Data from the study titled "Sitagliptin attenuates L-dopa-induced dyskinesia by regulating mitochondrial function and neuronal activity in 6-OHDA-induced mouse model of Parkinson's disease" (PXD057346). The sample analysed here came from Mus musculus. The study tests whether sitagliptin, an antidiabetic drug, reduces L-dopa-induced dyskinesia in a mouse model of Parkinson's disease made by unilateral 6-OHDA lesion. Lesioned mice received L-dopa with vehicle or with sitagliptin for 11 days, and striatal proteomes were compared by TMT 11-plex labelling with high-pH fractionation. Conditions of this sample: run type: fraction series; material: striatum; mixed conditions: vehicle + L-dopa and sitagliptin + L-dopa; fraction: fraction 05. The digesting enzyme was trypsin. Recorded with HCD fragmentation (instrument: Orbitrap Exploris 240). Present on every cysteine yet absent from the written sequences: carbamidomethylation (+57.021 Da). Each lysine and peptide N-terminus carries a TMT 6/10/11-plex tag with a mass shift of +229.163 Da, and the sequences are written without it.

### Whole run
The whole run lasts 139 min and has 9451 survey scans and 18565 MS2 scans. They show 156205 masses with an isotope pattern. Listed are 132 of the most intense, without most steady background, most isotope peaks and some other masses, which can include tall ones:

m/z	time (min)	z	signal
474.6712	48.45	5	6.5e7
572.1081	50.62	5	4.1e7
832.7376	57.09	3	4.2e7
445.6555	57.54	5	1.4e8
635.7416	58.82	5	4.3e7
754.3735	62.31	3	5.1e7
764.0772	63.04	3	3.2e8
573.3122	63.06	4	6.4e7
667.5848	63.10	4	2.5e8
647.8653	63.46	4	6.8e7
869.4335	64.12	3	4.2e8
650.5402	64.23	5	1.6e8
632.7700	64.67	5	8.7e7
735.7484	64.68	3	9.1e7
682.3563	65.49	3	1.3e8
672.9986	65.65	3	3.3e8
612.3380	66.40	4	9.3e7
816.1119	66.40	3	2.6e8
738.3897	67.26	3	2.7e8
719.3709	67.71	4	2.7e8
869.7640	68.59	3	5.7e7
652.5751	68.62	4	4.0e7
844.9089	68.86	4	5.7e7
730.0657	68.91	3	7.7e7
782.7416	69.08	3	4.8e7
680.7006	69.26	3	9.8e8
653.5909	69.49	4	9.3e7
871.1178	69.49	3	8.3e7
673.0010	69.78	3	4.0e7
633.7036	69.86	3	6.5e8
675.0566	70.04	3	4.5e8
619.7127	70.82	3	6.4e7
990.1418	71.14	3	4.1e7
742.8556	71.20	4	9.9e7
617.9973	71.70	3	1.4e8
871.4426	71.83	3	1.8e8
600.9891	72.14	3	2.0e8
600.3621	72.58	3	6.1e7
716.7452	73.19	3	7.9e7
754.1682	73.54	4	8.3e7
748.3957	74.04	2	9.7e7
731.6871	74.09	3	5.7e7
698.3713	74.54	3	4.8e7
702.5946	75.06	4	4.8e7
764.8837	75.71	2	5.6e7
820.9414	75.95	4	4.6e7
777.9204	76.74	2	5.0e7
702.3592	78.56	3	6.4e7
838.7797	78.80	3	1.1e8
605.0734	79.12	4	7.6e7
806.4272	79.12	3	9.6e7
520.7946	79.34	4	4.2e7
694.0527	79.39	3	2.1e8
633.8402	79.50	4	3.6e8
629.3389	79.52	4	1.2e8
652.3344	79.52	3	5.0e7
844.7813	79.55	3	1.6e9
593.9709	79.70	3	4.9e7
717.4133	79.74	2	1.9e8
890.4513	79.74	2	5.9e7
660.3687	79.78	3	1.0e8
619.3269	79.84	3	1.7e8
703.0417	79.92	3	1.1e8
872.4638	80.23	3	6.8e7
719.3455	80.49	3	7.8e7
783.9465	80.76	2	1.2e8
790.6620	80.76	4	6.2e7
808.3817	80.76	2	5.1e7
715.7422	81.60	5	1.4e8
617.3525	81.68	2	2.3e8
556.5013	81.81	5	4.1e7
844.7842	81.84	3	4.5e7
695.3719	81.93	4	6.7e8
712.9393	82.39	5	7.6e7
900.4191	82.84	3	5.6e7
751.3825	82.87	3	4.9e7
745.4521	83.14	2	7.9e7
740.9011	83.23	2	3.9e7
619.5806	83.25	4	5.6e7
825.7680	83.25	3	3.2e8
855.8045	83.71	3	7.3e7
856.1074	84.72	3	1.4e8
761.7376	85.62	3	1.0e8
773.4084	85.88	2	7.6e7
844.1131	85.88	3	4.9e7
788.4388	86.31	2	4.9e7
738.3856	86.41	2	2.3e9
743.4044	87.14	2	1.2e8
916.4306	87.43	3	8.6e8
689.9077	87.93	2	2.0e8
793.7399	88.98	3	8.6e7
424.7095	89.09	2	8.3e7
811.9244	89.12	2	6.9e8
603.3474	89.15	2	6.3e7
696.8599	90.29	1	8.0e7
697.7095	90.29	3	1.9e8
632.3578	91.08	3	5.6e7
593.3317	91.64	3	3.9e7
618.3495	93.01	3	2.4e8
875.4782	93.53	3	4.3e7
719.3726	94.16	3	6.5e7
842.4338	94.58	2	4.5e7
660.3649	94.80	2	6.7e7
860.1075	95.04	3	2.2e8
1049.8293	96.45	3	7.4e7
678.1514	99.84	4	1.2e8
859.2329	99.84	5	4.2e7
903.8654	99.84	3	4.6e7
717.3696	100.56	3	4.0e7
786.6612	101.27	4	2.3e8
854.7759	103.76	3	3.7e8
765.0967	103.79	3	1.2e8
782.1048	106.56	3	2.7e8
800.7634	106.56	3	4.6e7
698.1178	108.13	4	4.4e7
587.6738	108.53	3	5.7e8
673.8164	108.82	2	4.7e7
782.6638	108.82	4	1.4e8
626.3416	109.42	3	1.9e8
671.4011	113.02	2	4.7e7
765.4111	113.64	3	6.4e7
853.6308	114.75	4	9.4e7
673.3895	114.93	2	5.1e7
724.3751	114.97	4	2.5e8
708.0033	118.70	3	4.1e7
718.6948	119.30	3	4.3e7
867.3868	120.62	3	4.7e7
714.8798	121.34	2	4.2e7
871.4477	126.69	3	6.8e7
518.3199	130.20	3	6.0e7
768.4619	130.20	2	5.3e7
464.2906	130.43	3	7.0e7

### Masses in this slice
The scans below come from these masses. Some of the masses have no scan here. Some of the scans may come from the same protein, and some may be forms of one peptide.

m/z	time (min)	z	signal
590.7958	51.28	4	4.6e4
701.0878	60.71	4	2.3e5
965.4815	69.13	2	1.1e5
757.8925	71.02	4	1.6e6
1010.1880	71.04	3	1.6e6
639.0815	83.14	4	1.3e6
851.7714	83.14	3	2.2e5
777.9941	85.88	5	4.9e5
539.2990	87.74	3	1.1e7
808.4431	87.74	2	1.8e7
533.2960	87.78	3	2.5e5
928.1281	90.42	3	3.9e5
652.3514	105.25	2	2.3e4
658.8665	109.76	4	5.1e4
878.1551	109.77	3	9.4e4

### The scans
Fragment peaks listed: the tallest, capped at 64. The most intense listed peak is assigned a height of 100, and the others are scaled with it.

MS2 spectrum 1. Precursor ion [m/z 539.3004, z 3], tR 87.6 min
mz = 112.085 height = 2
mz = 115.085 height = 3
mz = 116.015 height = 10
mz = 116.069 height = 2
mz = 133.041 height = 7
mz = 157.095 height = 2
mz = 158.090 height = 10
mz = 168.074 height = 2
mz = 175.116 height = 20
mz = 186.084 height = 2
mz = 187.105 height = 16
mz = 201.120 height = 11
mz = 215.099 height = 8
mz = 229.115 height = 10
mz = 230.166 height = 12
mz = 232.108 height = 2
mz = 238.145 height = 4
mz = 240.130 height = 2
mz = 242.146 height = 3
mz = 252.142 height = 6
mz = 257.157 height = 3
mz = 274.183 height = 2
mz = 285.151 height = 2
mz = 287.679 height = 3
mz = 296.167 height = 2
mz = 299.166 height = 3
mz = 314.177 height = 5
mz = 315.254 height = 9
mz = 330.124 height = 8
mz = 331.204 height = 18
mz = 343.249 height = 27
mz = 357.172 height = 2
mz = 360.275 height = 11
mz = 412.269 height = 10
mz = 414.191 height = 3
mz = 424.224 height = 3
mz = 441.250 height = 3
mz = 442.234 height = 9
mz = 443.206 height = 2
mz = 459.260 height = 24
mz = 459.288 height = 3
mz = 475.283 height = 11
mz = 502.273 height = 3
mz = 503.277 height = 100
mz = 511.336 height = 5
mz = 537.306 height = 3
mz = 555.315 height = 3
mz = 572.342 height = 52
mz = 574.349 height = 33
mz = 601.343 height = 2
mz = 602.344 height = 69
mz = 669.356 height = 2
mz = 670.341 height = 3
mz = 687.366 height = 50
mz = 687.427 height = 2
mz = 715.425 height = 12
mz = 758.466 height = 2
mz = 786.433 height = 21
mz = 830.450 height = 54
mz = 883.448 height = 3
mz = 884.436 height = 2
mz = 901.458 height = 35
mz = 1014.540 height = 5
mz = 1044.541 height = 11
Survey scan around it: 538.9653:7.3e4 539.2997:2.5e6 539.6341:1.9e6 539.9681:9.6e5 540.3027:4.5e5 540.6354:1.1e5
First choice: ICVLDVDLQGVR
Confidence: near certain, 99%
Matched peaks: y1 +R at 175.116; y2 +V at 274.183; y3 +G at 331.204; y4 +Q at 459.260; y5 +L at 572.342; y6 +D at 687.366; y7 +V at 786.433; y8 +D at 901.458; y9 +L at 1014.540; b1 +I at 343.249; b2 +C at 503.277; b3 +V at 602.344; b4 +L at 715.425; b5 +D at 830.450; b7 +VD at 1044.541; y1-NH3 at 158.090; y2-NH3 at 257.157; y3-NH3 at 314.177; y4-H2O at 441.250; y4-NH3 at 442.234; y5-NH3 at 555.315; y6-H2O at 669.356; y6-NH3 at 670.341; y8-H2O at 883.448; y8-NH3 at 884.436; a1 at 315.254; a2 at 475.283; a3 at 574.349; a4 at 687.427; internal GV at 157.095; internal QG at 186.084; internal DV-CO at 187.105; internal LD-CO at 201.120; internal DV at 215.099; internal LD at 229.115; internal LQ at 242.146; internal QGV at 285.151; internal LQG at 299.166; internal DVD at 330.124; internal DLQ at 357.172; internal DLQG at 414.191; internal LDVD at 443.206; Imm-R-NH3 at 112.085; Imm-C(cam) at 133.041; whole tag at 230.166

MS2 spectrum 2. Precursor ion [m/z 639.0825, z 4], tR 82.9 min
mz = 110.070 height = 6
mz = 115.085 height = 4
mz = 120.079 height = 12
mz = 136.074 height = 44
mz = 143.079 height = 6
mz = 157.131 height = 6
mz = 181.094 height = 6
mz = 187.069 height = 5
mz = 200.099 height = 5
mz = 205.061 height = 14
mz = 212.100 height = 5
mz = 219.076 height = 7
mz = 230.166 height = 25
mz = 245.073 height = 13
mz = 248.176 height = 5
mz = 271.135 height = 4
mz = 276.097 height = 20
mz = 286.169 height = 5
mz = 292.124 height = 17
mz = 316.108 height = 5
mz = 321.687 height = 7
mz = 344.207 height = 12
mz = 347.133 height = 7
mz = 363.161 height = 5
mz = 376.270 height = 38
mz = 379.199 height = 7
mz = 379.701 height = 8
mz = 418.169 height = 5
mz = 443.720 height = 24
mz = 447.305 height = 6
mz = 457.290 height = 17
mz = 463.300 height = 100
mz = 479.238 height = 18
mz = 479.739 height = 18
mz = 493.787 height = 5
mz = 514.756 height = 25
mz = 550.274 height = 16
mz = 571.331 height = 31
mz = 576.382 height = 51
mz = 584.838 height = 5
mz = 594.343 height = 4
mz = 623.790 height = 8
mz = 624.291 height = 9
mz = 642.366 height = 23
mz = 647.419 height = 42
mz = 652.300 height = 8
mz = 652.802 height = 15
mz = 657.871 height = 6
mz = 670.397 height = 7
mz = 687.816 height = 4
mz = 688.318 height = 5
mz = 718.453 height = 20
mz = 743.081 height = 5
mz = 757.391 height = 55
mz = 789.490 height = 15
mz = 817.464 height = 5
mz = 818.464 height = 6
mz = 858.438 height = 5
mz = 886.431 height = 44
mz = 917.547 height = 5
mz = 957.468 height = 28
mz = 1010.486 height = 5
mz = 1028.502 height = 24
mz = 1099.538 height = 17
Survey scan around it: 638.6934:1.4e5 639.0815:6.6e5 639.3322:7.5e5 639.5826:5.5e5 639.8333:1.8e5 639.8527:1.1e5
First choice: NINADEAAAM(ox)GAVYQAAALSK
Confidence: near certain, 99%
Matched peaks: y1 +K at 376.270; y2 +S at 463.300; y3 +L at 576.382; y4 +A at 647.419; y5 +A at 718.453; y6 +A at 789.490; y7 +Q at 917.547; b1 +N at 344.207; b2 +I at 457.290; b3 +N at 571.331; b4 +A at 642.366; b5 +D at 757.391; b6 +E at 886.431; b7 +A at 957.468; b8 +A at 1028.502; b9 +A at 1099.538; b8-H2O at 1010.486; a6 at 858.438; internal AA-CO at 115.085; internal AA at 143.079; internal AD at 187.069; internal QA at 200.099; internal M(ox)G at 205.061; internal AM(ox) at 219.076; internal DE at 245.073; internal QAA at 271.135; internal AM(ox)G at 276.097; internal YQ at 292.124; internal ADE at 316.108; internal AAM(ox)G at 347.133; internal YQA at 363.161; Imm-Y at 136.074; whole tag at 230.166

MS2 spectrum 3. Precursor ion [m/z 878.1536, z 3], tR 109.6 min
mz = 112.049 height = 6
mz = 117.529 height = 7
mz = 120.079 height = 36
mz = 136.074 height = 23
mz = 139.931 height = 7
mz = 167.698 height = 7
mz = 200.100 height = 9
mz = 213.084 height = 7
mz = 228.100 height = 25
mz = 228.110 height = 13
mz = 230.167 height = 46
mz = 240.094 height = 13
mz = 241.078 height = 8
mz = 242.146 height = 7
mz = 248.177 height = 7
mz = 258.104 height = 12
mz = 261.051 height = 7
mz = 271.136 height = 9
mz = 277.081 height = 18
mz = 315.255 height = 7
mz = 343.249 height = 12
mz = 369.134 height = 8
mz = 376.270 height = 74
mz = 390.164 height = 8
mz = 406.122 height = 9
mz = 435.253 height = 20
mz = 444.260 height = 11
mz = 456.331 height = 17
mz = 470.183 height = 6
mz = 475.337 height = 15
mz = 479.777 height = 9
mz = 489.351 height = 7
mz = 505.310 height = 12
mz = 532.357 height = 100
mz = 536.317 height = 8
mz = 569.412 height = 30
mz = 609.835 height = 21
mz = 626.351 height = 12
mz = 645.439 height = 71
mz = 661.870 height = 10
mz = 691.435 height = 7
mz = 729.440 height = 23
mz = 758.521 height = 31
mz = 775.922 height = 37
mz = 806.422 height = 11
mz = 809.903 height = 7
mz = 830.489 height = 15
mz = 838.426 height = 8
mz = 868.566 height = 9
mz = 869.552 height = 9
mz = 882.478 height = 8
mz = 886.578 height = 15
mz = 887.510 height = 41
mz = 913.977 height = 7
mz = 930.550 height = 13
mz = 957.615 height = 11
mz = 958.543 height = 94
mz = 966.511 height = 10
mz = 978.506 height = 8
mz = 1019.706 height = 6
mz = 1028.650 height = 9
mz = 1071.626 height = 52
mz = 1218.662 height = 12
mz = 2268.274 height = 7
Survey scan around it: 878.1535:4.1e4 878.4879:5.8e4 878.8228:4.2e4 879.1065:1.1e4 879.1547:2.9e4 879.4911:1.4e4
First choice: ILLCTGAIM(ox)EEQAAQLLGVK
Confidence: near certain, 99%
Matched peaks: y1 +K at 376.270; y2 +V at 475.337; y3 +G at 532.357; y4 +L at 645.439; y5 +L at 758.521; y6 +Q at 886.578; y7 +A at 957.615; y8 +A at 1028.650; b1 +I at 343.249; b2 +L at 456.331; b3 +L at 569.412; b4 +C at 729.440; b5 +T at 830.489; b6 +G at 887.510; b7 +A at 958.543; b8 +I at 1071.626; b9 +M(ox) at 1218.662; y6-NH3 at 869.552; a1 at 315.255; a7 at 930.550; internal QA at 200.100; internal EQ-H2O at 240.094; internal QL at 242.146; internal EQ at 258.104; internal QAA at 271.136; internal M(ox)E at 277.081; internal IM(ox)E at 390.164; internal M(ox)EE at 406.122; whole tag at 230.167

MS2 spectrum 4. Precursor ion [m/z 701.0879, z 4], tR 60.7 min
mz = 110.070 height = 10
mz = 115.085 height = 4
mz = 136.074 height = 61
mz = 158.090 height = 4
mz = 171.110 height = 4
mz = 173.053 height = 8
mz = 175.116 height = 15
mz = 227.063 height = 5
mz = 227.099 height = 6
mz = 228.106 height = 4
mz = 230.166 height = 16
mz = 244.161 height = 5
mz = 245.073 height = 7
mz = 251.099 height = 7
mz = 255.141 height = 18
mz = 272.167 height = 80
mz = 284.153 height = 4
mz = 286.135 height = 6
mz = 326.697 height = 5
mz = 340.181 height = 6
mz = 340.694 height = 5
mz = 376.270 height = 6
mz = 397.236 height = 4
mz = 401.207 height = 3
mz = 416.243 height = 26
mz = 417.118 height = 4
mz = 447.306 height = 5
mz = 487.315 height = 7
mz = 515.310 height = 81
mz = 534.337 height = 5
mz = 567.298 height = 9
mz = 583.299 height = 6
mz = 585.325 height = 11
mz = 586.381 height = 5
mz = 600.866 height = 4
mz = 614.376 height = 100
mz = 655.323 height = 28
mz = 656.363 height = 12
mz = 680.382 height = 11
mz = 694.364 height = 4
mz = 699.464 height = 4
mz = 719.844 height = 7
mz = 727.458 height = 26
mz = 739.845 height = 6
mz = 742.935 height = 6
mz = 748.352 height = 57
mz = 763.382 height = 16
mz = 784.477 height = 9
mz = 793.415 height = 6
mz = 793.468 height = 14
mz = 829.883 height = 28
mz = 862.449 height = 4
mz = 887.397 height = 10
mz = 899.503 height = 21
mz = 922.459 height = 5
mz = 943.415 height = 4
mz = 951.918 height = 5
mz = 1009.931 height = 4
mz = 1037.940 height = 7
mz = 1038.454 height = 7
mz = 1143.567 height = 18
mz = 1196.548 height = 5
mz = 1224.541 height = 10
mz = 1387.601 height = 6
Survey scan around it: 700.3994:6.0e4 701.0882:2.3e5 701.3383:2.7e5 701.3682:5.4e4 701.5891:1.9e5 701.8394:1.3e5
First choice: WVVIGDEN(deam)YGEGSSREHAALEPR
Confidence: near certain, 99%
Matched peaks: y1 +R at 175.116; y2 +P at 272.167; y3 +E at 401.207; y5 +AL at 585.325; y6 +A at 656.363; y7 +H at 793.415; y8 +E at 922.459; y10^2 +SR at 583.299; y12^2 +GS at 655.323; y13^2 +E at 719.844; y14^2 +G at 748.352; y15^2 +Y at 829.883; y16^2 +N(deam) at 887.397; y17^2 +E at 951.918; y19^2 +GD at 1037.940; b1 +W at 416.243; b2 +V at 515.310; b3 +V at 614.376; b4 +I at 727.458; b5 +G at 784.477; b6 +D at 899.503; b8 +EN(deam) at 1143.567; y1-NH3 at 158.090; y2-NH3 at 255.141; y14-NH3^2 at 739.845; a2 at 487.315; a3 at 586.381; a4 at 699.464; internal IG at 171.110; internal GD at 173.053; internal DE-H2O at 227.063; internal EP at 227.099; internal DE at 245.073; internal IGD at 286.135; internal LEP at 340.181; internal GDEN(deam) at 417.118; Imm-H at 110.070; Imm-Y at 136.074; whole tag at 230.166

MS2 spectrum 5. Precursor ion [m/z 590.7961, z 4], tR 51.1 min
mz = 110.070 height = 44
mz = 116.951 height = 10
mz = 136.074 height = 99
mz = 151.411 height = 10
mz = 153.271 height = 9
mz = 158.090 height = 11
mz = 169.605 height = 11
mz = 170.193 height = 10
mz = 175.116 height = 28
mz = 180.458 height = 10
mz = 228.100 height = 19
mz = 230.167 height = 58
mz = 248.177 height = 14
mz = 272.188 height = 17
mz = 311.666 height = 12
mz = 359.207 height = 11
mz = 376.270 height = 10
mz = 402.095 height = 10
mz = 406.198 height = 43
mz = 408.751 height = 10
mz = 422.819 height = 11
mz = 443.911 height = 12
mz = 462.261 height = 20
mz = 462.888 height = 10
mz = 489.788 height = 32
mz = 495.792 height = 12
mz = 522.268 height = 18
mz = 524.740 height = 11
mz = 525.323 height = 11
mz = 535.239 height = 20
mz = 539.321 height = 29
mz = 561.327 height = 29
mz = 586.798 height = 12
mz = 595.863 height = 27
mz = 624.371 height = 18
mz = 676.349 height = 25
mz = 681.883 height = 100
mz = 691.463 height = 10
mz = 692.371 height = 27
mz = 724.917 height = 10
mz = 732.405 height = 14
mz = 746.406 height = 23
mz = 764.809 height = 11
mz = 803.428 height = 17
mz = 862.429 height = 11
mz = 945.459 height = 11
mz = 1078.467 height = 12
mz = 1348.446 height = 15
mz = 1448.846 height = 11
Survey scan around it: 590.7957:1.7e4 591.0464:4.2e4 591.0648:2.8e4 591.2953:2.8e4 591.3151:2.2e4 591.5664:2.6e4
First choice: HGIRWVVIGDENYGEGSSR
Confidence: near certain, 99%
Matched peaks: y1 +R at 175.116; y4 +GSS at 406.198; y5 +E at 535.239; b6^2 at 489.788; b7^2 +V at 539.321; b8^2 +I at 595.863; b9^2 +G at 624.371; b10^2 +D at 681.883; b11^2 +E at 746.406; b12^2 +N at 803.428; y1-NH3 at 158.090; Imm-H at 110.070; Imm-Y at 136.074; whole tag at 230.167

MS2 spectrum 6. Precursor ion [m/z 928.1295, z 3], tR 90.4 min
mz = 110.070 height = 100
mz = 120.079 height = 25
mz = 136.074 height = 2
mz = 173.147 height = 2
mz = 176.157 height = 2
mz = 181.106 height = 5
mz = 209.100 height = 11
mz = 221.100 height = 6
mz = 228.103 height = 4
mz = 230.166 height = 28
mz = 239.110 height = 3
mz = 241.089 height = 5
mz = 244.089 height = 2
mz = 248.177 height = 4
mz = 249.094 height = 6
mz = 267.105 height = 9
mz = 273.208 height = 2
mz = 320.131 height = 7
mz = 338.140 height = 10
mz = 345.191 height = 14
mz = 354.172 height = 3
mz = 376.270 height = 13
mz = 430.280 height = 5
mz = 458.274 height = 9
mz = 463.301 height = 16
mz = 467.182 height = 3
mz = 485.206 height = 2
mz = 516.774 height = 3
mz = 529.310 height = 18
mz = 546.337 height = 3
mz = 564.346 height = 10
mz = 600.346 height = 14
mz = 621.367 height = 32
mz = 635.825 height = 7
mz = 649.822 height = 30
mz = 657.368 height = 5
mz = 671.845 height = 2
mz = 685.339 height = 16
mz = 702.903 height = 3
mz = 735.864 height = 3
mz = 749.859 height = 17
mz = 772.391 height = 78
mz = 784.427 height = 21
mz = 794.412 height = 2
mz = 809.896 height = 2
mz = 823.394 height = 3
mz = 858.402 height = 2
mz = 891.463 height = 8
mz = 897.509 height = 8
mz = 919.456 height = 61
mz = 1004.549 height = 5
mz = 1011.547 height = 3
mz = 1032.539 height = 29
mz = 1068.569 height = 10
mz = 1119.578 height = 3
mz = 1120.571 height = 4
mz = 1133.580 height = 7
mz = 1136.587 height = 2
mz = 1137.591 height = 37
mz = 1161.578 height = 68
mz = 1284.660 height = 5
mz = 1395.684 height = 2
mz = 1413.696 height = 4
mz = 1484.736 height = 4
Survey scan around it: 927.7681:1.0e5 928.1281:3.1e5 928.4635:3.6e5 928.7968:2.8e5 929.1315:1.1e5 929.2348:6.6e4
First choice: DIAAGDFIEHAEFS(-h2o)GNLYGTSK
Confidence: very likely, 90%
Matched peaks: y1 +K at 376.270; y2 +S at 463.301; y3 +T at 564.346; y4 +G at 621.367; y5 +Y at 784.427; y6 +L at 897.509; y7 +N at 1011.547; y8 +G at 1068.569; y9 +S(-h2o) at 1137.591; y10 +F at 1284.660; y11 +E at 1413.696; y12 +A at 1484.736; b1 +D at 345.191; b2 +I at 458.274; b3 +A at 529.310; b4 +A at 600.346; b5 +G at 657.368; b6 +D at 772.391; b7 +F at 919.456; b8 +I at 1032.539; b9 +E at 1161.578; b10^2 +H at 649.822; b11^2 +A at 685.339; b12^2 +E at 749.859; b13^2 +F at 823.394; y3-H2O at 546.337; y9-H2O at 1119.578; y9-NH3 at 1120.571; y11-H2O at 1395.684; a2 at 430.280; a7 at 891.463; a8 at 1004.549; a9 at 1133.580; internal HA-CO at 181.106; internal HA at 209.100; internal EH-CO at 239.110; internal S(-h2o)GN at 241.089; internal AGD at 244.089; internal EH-H2O at 249.094; internal EH at 267.105; internal EHA-H2O at 320.131; internal EHA at 338.140; internal S(-h2o)GNL at 354.172; internal EHAE at 467.182; internal HAEF at 485.206; Imm-H at 110.070; Imm-F at 120.079; Imm-Y at 136.074; whole tag at 230.166

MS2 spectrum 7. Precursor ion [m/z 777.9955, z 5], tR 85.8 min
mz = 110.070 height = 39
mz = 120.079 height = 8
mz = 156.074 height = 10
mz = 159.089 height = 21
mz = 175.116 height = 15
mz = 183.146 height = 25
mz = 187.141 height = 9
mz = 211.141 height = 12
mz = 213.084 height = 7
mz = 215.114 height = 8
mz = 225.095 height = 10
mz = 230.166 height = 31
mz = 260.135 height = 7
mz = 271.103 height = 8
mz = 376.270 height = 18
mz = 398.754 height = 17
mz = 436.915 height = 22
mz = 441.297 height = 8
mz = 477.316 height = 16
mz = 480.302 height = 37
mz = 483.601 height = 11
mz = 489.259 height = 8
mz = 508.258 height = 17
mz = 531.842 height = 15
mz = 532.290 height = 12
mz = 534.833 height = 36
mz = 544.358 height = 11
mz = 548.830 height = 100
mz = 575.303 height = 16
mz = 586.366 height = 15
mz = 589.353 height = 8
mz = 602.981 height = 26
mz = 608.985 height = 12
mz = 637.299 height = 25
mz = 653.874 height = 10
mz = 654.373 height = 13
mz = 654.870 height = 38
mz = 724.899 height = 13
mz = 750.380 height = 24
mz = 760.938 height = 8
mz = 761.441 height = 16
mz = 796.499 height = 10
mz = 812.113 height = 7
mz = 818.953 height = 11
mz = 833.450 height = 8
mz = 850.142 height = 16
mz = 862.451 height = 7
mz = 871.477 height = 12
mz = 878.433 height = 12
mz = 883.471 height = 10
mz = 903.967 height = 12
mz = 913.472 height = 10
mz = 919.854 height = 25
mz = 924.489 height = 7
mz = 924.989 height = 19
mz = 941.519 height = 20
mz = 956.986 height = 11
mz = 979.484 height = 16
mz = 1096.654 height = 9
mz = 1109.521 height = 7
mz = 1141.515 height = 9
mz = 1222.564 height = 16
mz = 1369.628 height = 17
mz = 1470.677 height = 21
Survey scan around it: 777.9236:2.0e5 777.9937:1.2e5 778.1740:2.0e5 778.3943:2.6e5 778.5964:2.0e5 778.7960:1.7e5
First choice: CVIKHPN(deam)GTQETILLN(deam)HTFNETQIEWFR
Confidence: likely, 65%
Lower-ranked matches: CVIKHPN(deam)GTQETILLNHTFNETQIEWFR isolated at M+1 (long shot, 20%); CVIKHPN(deam)GTQ(deam)ETILLNHTFNETQIEWFR (long shot, 5%)
Matched peaks (first sequence): y1 +R at 175.116; y3 +WF at 508.258; y4 +E at 637.299; y5 +I at 750.380; y6 +Q at 878.433; y7 +T at 979.484; y9 +NE at 1222.564; y10 +F at 1369.628; y11 +T at 1470.677; b2 +CV at 489.259; b4^2 +IK at 480.302; b5 +H at 1096.654; b5^2 at 548.830; b7^2 +PN(deam) at 654.870; b7^3 at 436.915; b10^3 +GTQ at 532.290; b11^2 +E at 862.451; b11^3 at 575.303; b12^3 +T at 608.985; b9-H2O^2 at 724.899; b12-H2O^2 at 903.967; internal PN(deam) at 213.084; internal TILL at 441.297; Imm-H at 110.070; Imm-F at 120.079; Imm-W at 159.089; whole tag at 230.166

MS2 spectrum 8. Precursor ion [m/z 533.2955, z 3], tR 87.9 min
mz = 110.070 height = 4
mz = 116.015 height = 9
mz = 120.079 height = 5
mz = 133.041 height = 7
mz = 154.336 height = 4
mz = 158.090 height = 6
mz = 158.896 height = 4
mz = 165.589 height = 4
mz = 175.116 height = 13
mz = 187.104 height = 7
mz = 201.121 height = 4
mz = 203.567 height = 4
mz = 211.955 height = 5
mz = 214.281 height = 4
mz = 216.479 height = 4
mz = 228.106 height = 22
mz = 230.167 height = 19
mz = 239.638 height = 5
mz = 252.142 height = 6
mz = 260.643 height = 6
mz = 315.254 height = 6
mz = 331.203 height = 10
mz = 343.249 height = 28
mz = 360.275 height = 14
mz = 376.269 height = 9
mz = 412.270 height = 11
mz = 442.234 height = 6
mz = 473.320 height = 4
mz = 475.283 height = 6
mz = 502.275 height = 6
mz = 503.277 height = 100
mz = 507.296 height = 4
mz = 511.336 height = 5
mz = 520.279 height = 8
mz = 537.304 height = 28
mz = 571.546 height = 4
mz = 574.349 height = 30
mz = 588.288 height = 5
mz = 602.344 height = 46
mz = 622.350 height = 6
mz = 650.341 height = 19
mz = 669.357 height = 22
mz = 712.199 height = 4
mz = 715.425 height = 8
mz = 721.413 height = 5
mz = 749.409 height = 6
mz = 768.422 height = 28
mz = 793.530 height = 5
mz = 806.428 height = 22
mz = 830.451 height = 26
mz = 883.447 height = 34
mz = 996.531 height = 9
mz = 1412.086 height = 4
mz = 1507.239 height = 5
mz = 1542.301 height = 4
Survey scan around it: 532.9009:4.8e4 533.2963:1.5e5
Compared with scan 1, this peptide measures about 18.01 Da lighter. Recurring here: scan 1's b1, b2, b3, b4, b5, y1 and y3. Moved by the same mass: that scan's y6 to 669.357, y7 to 768.422, y8 to 883.447, y9 to 996.531.
First choice: ICVLDVD(-h2o)LQGVR
Confidence: likely, 80%
Matched peaks: y1 +R at 175.116; y3 +GV at 331.203; y6 +D(-h2o)LQ at 669.357; y7 +V at 768.422; y8 +D at 883.447; y9 +L at 996.531; b1 +I at 343.249; b2 +C at 503.277; b3 +V at 602.344; b4 +L at 715.425; b5 +D at 830.451; y1-NH3 at 158.090; a1 at 315.254; a2 at 475.283; a3 at 574.349; Imm-C(cam) at 133.041; whole tag at 230.167

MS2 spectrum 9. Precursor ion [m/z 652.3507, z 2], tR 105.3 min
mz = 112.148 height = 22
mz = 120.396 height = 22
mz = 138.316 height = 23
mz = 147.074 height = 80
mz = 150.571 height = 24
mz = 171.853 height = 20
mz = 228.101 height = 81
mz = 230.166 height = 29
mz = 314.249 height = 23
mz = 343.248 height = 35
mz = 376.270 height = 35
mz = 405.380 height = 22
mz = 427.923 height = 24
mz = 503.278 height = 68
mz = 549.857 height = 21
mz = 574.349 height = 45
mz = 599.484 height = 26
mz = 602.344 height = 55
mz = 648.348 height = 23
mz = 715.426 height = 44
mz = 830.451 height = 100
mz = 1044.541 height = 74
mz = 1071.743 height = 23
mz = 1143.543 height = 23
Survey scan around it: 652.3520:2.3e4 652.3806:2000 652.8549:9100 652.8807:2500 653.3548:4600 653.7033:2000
Compared with scan 1, the neutral mass is about 312.19 Da lighter. Recurring here: scan 1's b1, b2, b3, b4, b5 and b7.
First choice: ICVLDVDLQ
Confidence: near certain, 99%
Matched peaks: y1 +Q at 147.074; b1 +I at 343.248; b2 +C at 503.278; b3 +V at 602.344; b4 +L at 715.426; b5 +D at 830.451; b7 +VD at 1044.541; a3 at 574.349; whole tag at 230.166

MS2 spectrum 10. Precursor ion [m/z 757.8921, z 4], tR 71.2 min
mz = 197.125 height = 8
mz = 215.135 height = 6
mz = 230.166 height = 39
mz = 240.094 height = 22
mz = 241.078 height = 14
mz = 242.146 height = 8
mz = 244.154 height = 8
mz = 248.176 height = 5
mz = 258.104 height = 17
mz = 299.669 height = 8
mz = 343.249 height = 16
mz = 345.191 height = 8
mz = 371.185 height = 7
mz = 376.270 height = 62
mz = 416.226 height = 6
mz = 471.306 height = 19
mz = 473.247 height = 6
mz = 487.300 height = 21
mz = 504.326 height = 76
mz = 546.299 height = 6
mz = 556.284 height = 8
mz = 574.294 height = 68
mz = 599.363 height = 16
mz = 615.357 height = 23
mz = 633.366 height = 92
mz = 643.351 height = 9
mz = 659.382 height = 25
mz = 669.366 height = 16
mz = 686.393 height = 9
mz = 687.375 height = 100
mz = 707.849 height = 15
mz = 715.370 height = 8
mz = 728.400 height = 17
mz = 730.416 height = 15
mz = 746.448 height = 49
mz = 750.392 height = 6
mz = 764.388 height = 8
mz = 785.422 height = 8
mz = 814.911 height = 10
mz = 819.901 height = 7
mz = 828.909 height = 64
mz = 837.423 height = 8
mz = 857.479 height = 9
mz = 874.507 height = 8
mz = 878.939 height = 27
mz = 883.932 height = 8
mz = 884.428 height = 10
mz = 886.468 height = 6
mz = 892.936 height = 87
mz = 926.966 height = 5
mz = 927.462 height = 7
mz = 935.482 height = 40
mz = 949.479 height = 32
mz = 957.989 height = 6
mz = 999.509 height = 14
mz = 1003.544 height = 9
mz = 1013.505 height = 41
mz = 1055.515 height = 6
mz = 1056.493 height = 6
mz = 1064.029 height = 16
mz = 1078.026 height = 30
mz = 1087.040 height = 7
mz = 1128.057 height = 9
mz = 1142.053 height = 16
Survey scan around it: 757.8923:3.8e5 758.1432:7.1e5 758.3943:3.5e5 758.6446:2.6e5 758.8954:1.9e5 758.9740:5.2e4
First choice: LQQEGTENERIEQLQEQLEQK
Confidence: near certain, 99%
Matched peaks: y1 +K at 376.270; y2 +Q at 504.326; y3 +E at 633.366; y4 +L at 746.448; y5 +Q at 874.507; y6 +E at 1003.544; b1 +L at 343.249; b2 +Q at 471.306; b3 +Q at 599.363; b4 +E at 728.400; b5 +G at 785.422; b6 +T at 886.468; b10^2 at 707.849; b11^2 +I at 764.388; b12^2 +E at 828.909; b13^2 +Q at 892.936; b14^2 +L at 949.479; b15^2 +Q at 1013.505; b16^2 +E at 1078.026; b17^2 +Q at 1142.053; y2-NH3 at 487.300; y2-NH3^2 at 244.154; y3-H2O at 615.357; y5-NH3 at 857.479; b12-H2O^2 at 819.901; b13-H2O^2 at 883.932; b13-NH3^2 at 884.428; internal QE-H2O at 240.094; internal QL at 242.146; internal QE at 258.104; internal IEQ at 371.185; whole tag at 230.166

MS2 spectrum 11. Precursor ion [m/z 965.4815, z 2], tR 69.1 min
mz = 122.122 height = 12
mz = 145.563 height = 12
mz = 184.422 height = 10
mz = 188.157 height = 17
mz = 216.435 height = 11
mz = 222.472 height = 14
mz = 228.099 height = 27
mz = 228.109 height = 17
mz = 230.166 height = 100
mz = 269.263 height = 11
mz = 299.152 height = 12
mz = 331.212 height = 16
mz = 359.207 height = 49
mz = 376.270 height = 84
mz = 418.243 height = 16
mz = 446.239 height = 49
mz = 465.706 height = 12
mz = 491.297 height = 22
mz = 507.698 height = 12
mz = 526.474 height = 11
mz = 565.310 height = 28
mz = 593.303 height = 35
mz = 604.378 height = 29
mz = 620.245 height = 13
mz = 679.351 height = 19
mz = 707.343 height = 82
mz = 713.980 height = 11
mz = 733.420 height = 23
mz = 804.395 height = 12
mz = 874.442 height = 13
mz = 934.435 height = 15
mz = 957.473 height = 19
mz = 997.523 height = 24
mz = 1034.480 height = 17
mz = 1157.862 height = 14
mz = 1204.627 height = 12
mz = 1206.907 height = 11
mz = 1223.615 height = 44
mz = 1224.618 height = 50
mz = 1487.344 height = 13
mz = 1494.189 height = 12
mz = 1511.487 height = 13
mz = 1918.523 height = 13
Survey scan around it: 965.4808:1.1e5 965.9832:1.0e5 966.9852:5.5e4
First choice: ESFNPETYELDK
Confidence: near certain, 99%
Matched peaks: y1 +K at 376.270; y2 +D at 491.297; y3 +L at 604.378; y4 +E at 733.420; y6 +TY at 997.523; y8 +PE at 1223.615; b1 +E at 359.207; b2 +S at 446.239; b3 +F at 593.303; b4 +N at 707.343; b5 +P at 804.395; b7 +ET at 1034.480; a1 at 331.212; a2 at 418.243; a3 at 565.310; a4 at 679.351; internal PETYE at 620.245; whole tag at 230.166; y8+i at 1224.618

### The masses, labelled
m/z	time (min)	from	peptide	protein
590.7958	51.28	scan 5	HGIRWVVIGDENYGEGSSR	Aco2
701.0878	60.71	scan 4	WVVIGDEN(deam)YGEGSSREHAALEPR	Aco2
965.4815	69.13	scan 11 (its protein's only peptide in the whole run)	ESFNPETYELDK	Sephs1 (rests on one peptide)
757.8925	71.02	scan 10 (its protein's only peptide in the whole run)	LQQEGTENERIEQLQEQLEQK	Hook1 (rests on one peptide)
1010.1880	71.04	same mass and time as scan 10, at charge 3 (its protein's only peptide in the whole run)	LQQEGTENERIEQLQEQLEQK	Hook1 (rests on one peptide)
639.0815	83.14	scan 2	NINADEAAAM(ox)GAVYQAAALSK	Hyou1
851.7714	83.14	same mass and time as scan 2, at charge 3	NINADEAAAM(ox)GAVYQAAALSK	Hyou1
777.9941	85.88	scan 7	CVIKHPN(deam)GTQETILLN(deam)HTFNETQIEWFR (modification uncertain)	Aco2
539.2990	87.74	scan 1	ICVLDVDLQGVR	Guk1
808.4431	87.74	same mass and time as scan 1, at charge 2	ICVLDVDLQGVR	Guk1
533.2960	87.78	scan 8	ICVLDVD(-h2o)LQGVR (uncertain)	Guk1, if the peptide is right
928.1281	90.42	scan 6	DIAAGDFIEHAEFS(-h2o)GNLYGTSK	Guk1
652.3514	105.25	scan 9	ICVLDVDLQ	Guk1
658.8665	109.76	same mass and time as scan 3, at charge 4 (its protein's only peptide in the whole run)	ILLCTGAIM(ox)EEQAAQLLGVK	Eef1akmt1 (rests on one peptide)
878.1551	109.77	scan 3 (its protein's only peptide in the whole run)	ILLCTGAIM(ox)EEQAAQLLGVK	Eef1akmt1 (rests on one peptide)

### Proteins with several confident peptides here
- Scans 1, 6 and 9: 3 peptides of Guanylate kinase (Guk1, Q64520). These scans cover residues 64-85 and 97-108 of its 198 residues. Scan 8 may belong here too.
- Scans 4, 5 and 7: 3 peptides of Aconitate hydratase, mitochondrial (Aco2, Q99KI0). These scans cover residues 653-679 and 740-767 of its 780 residues.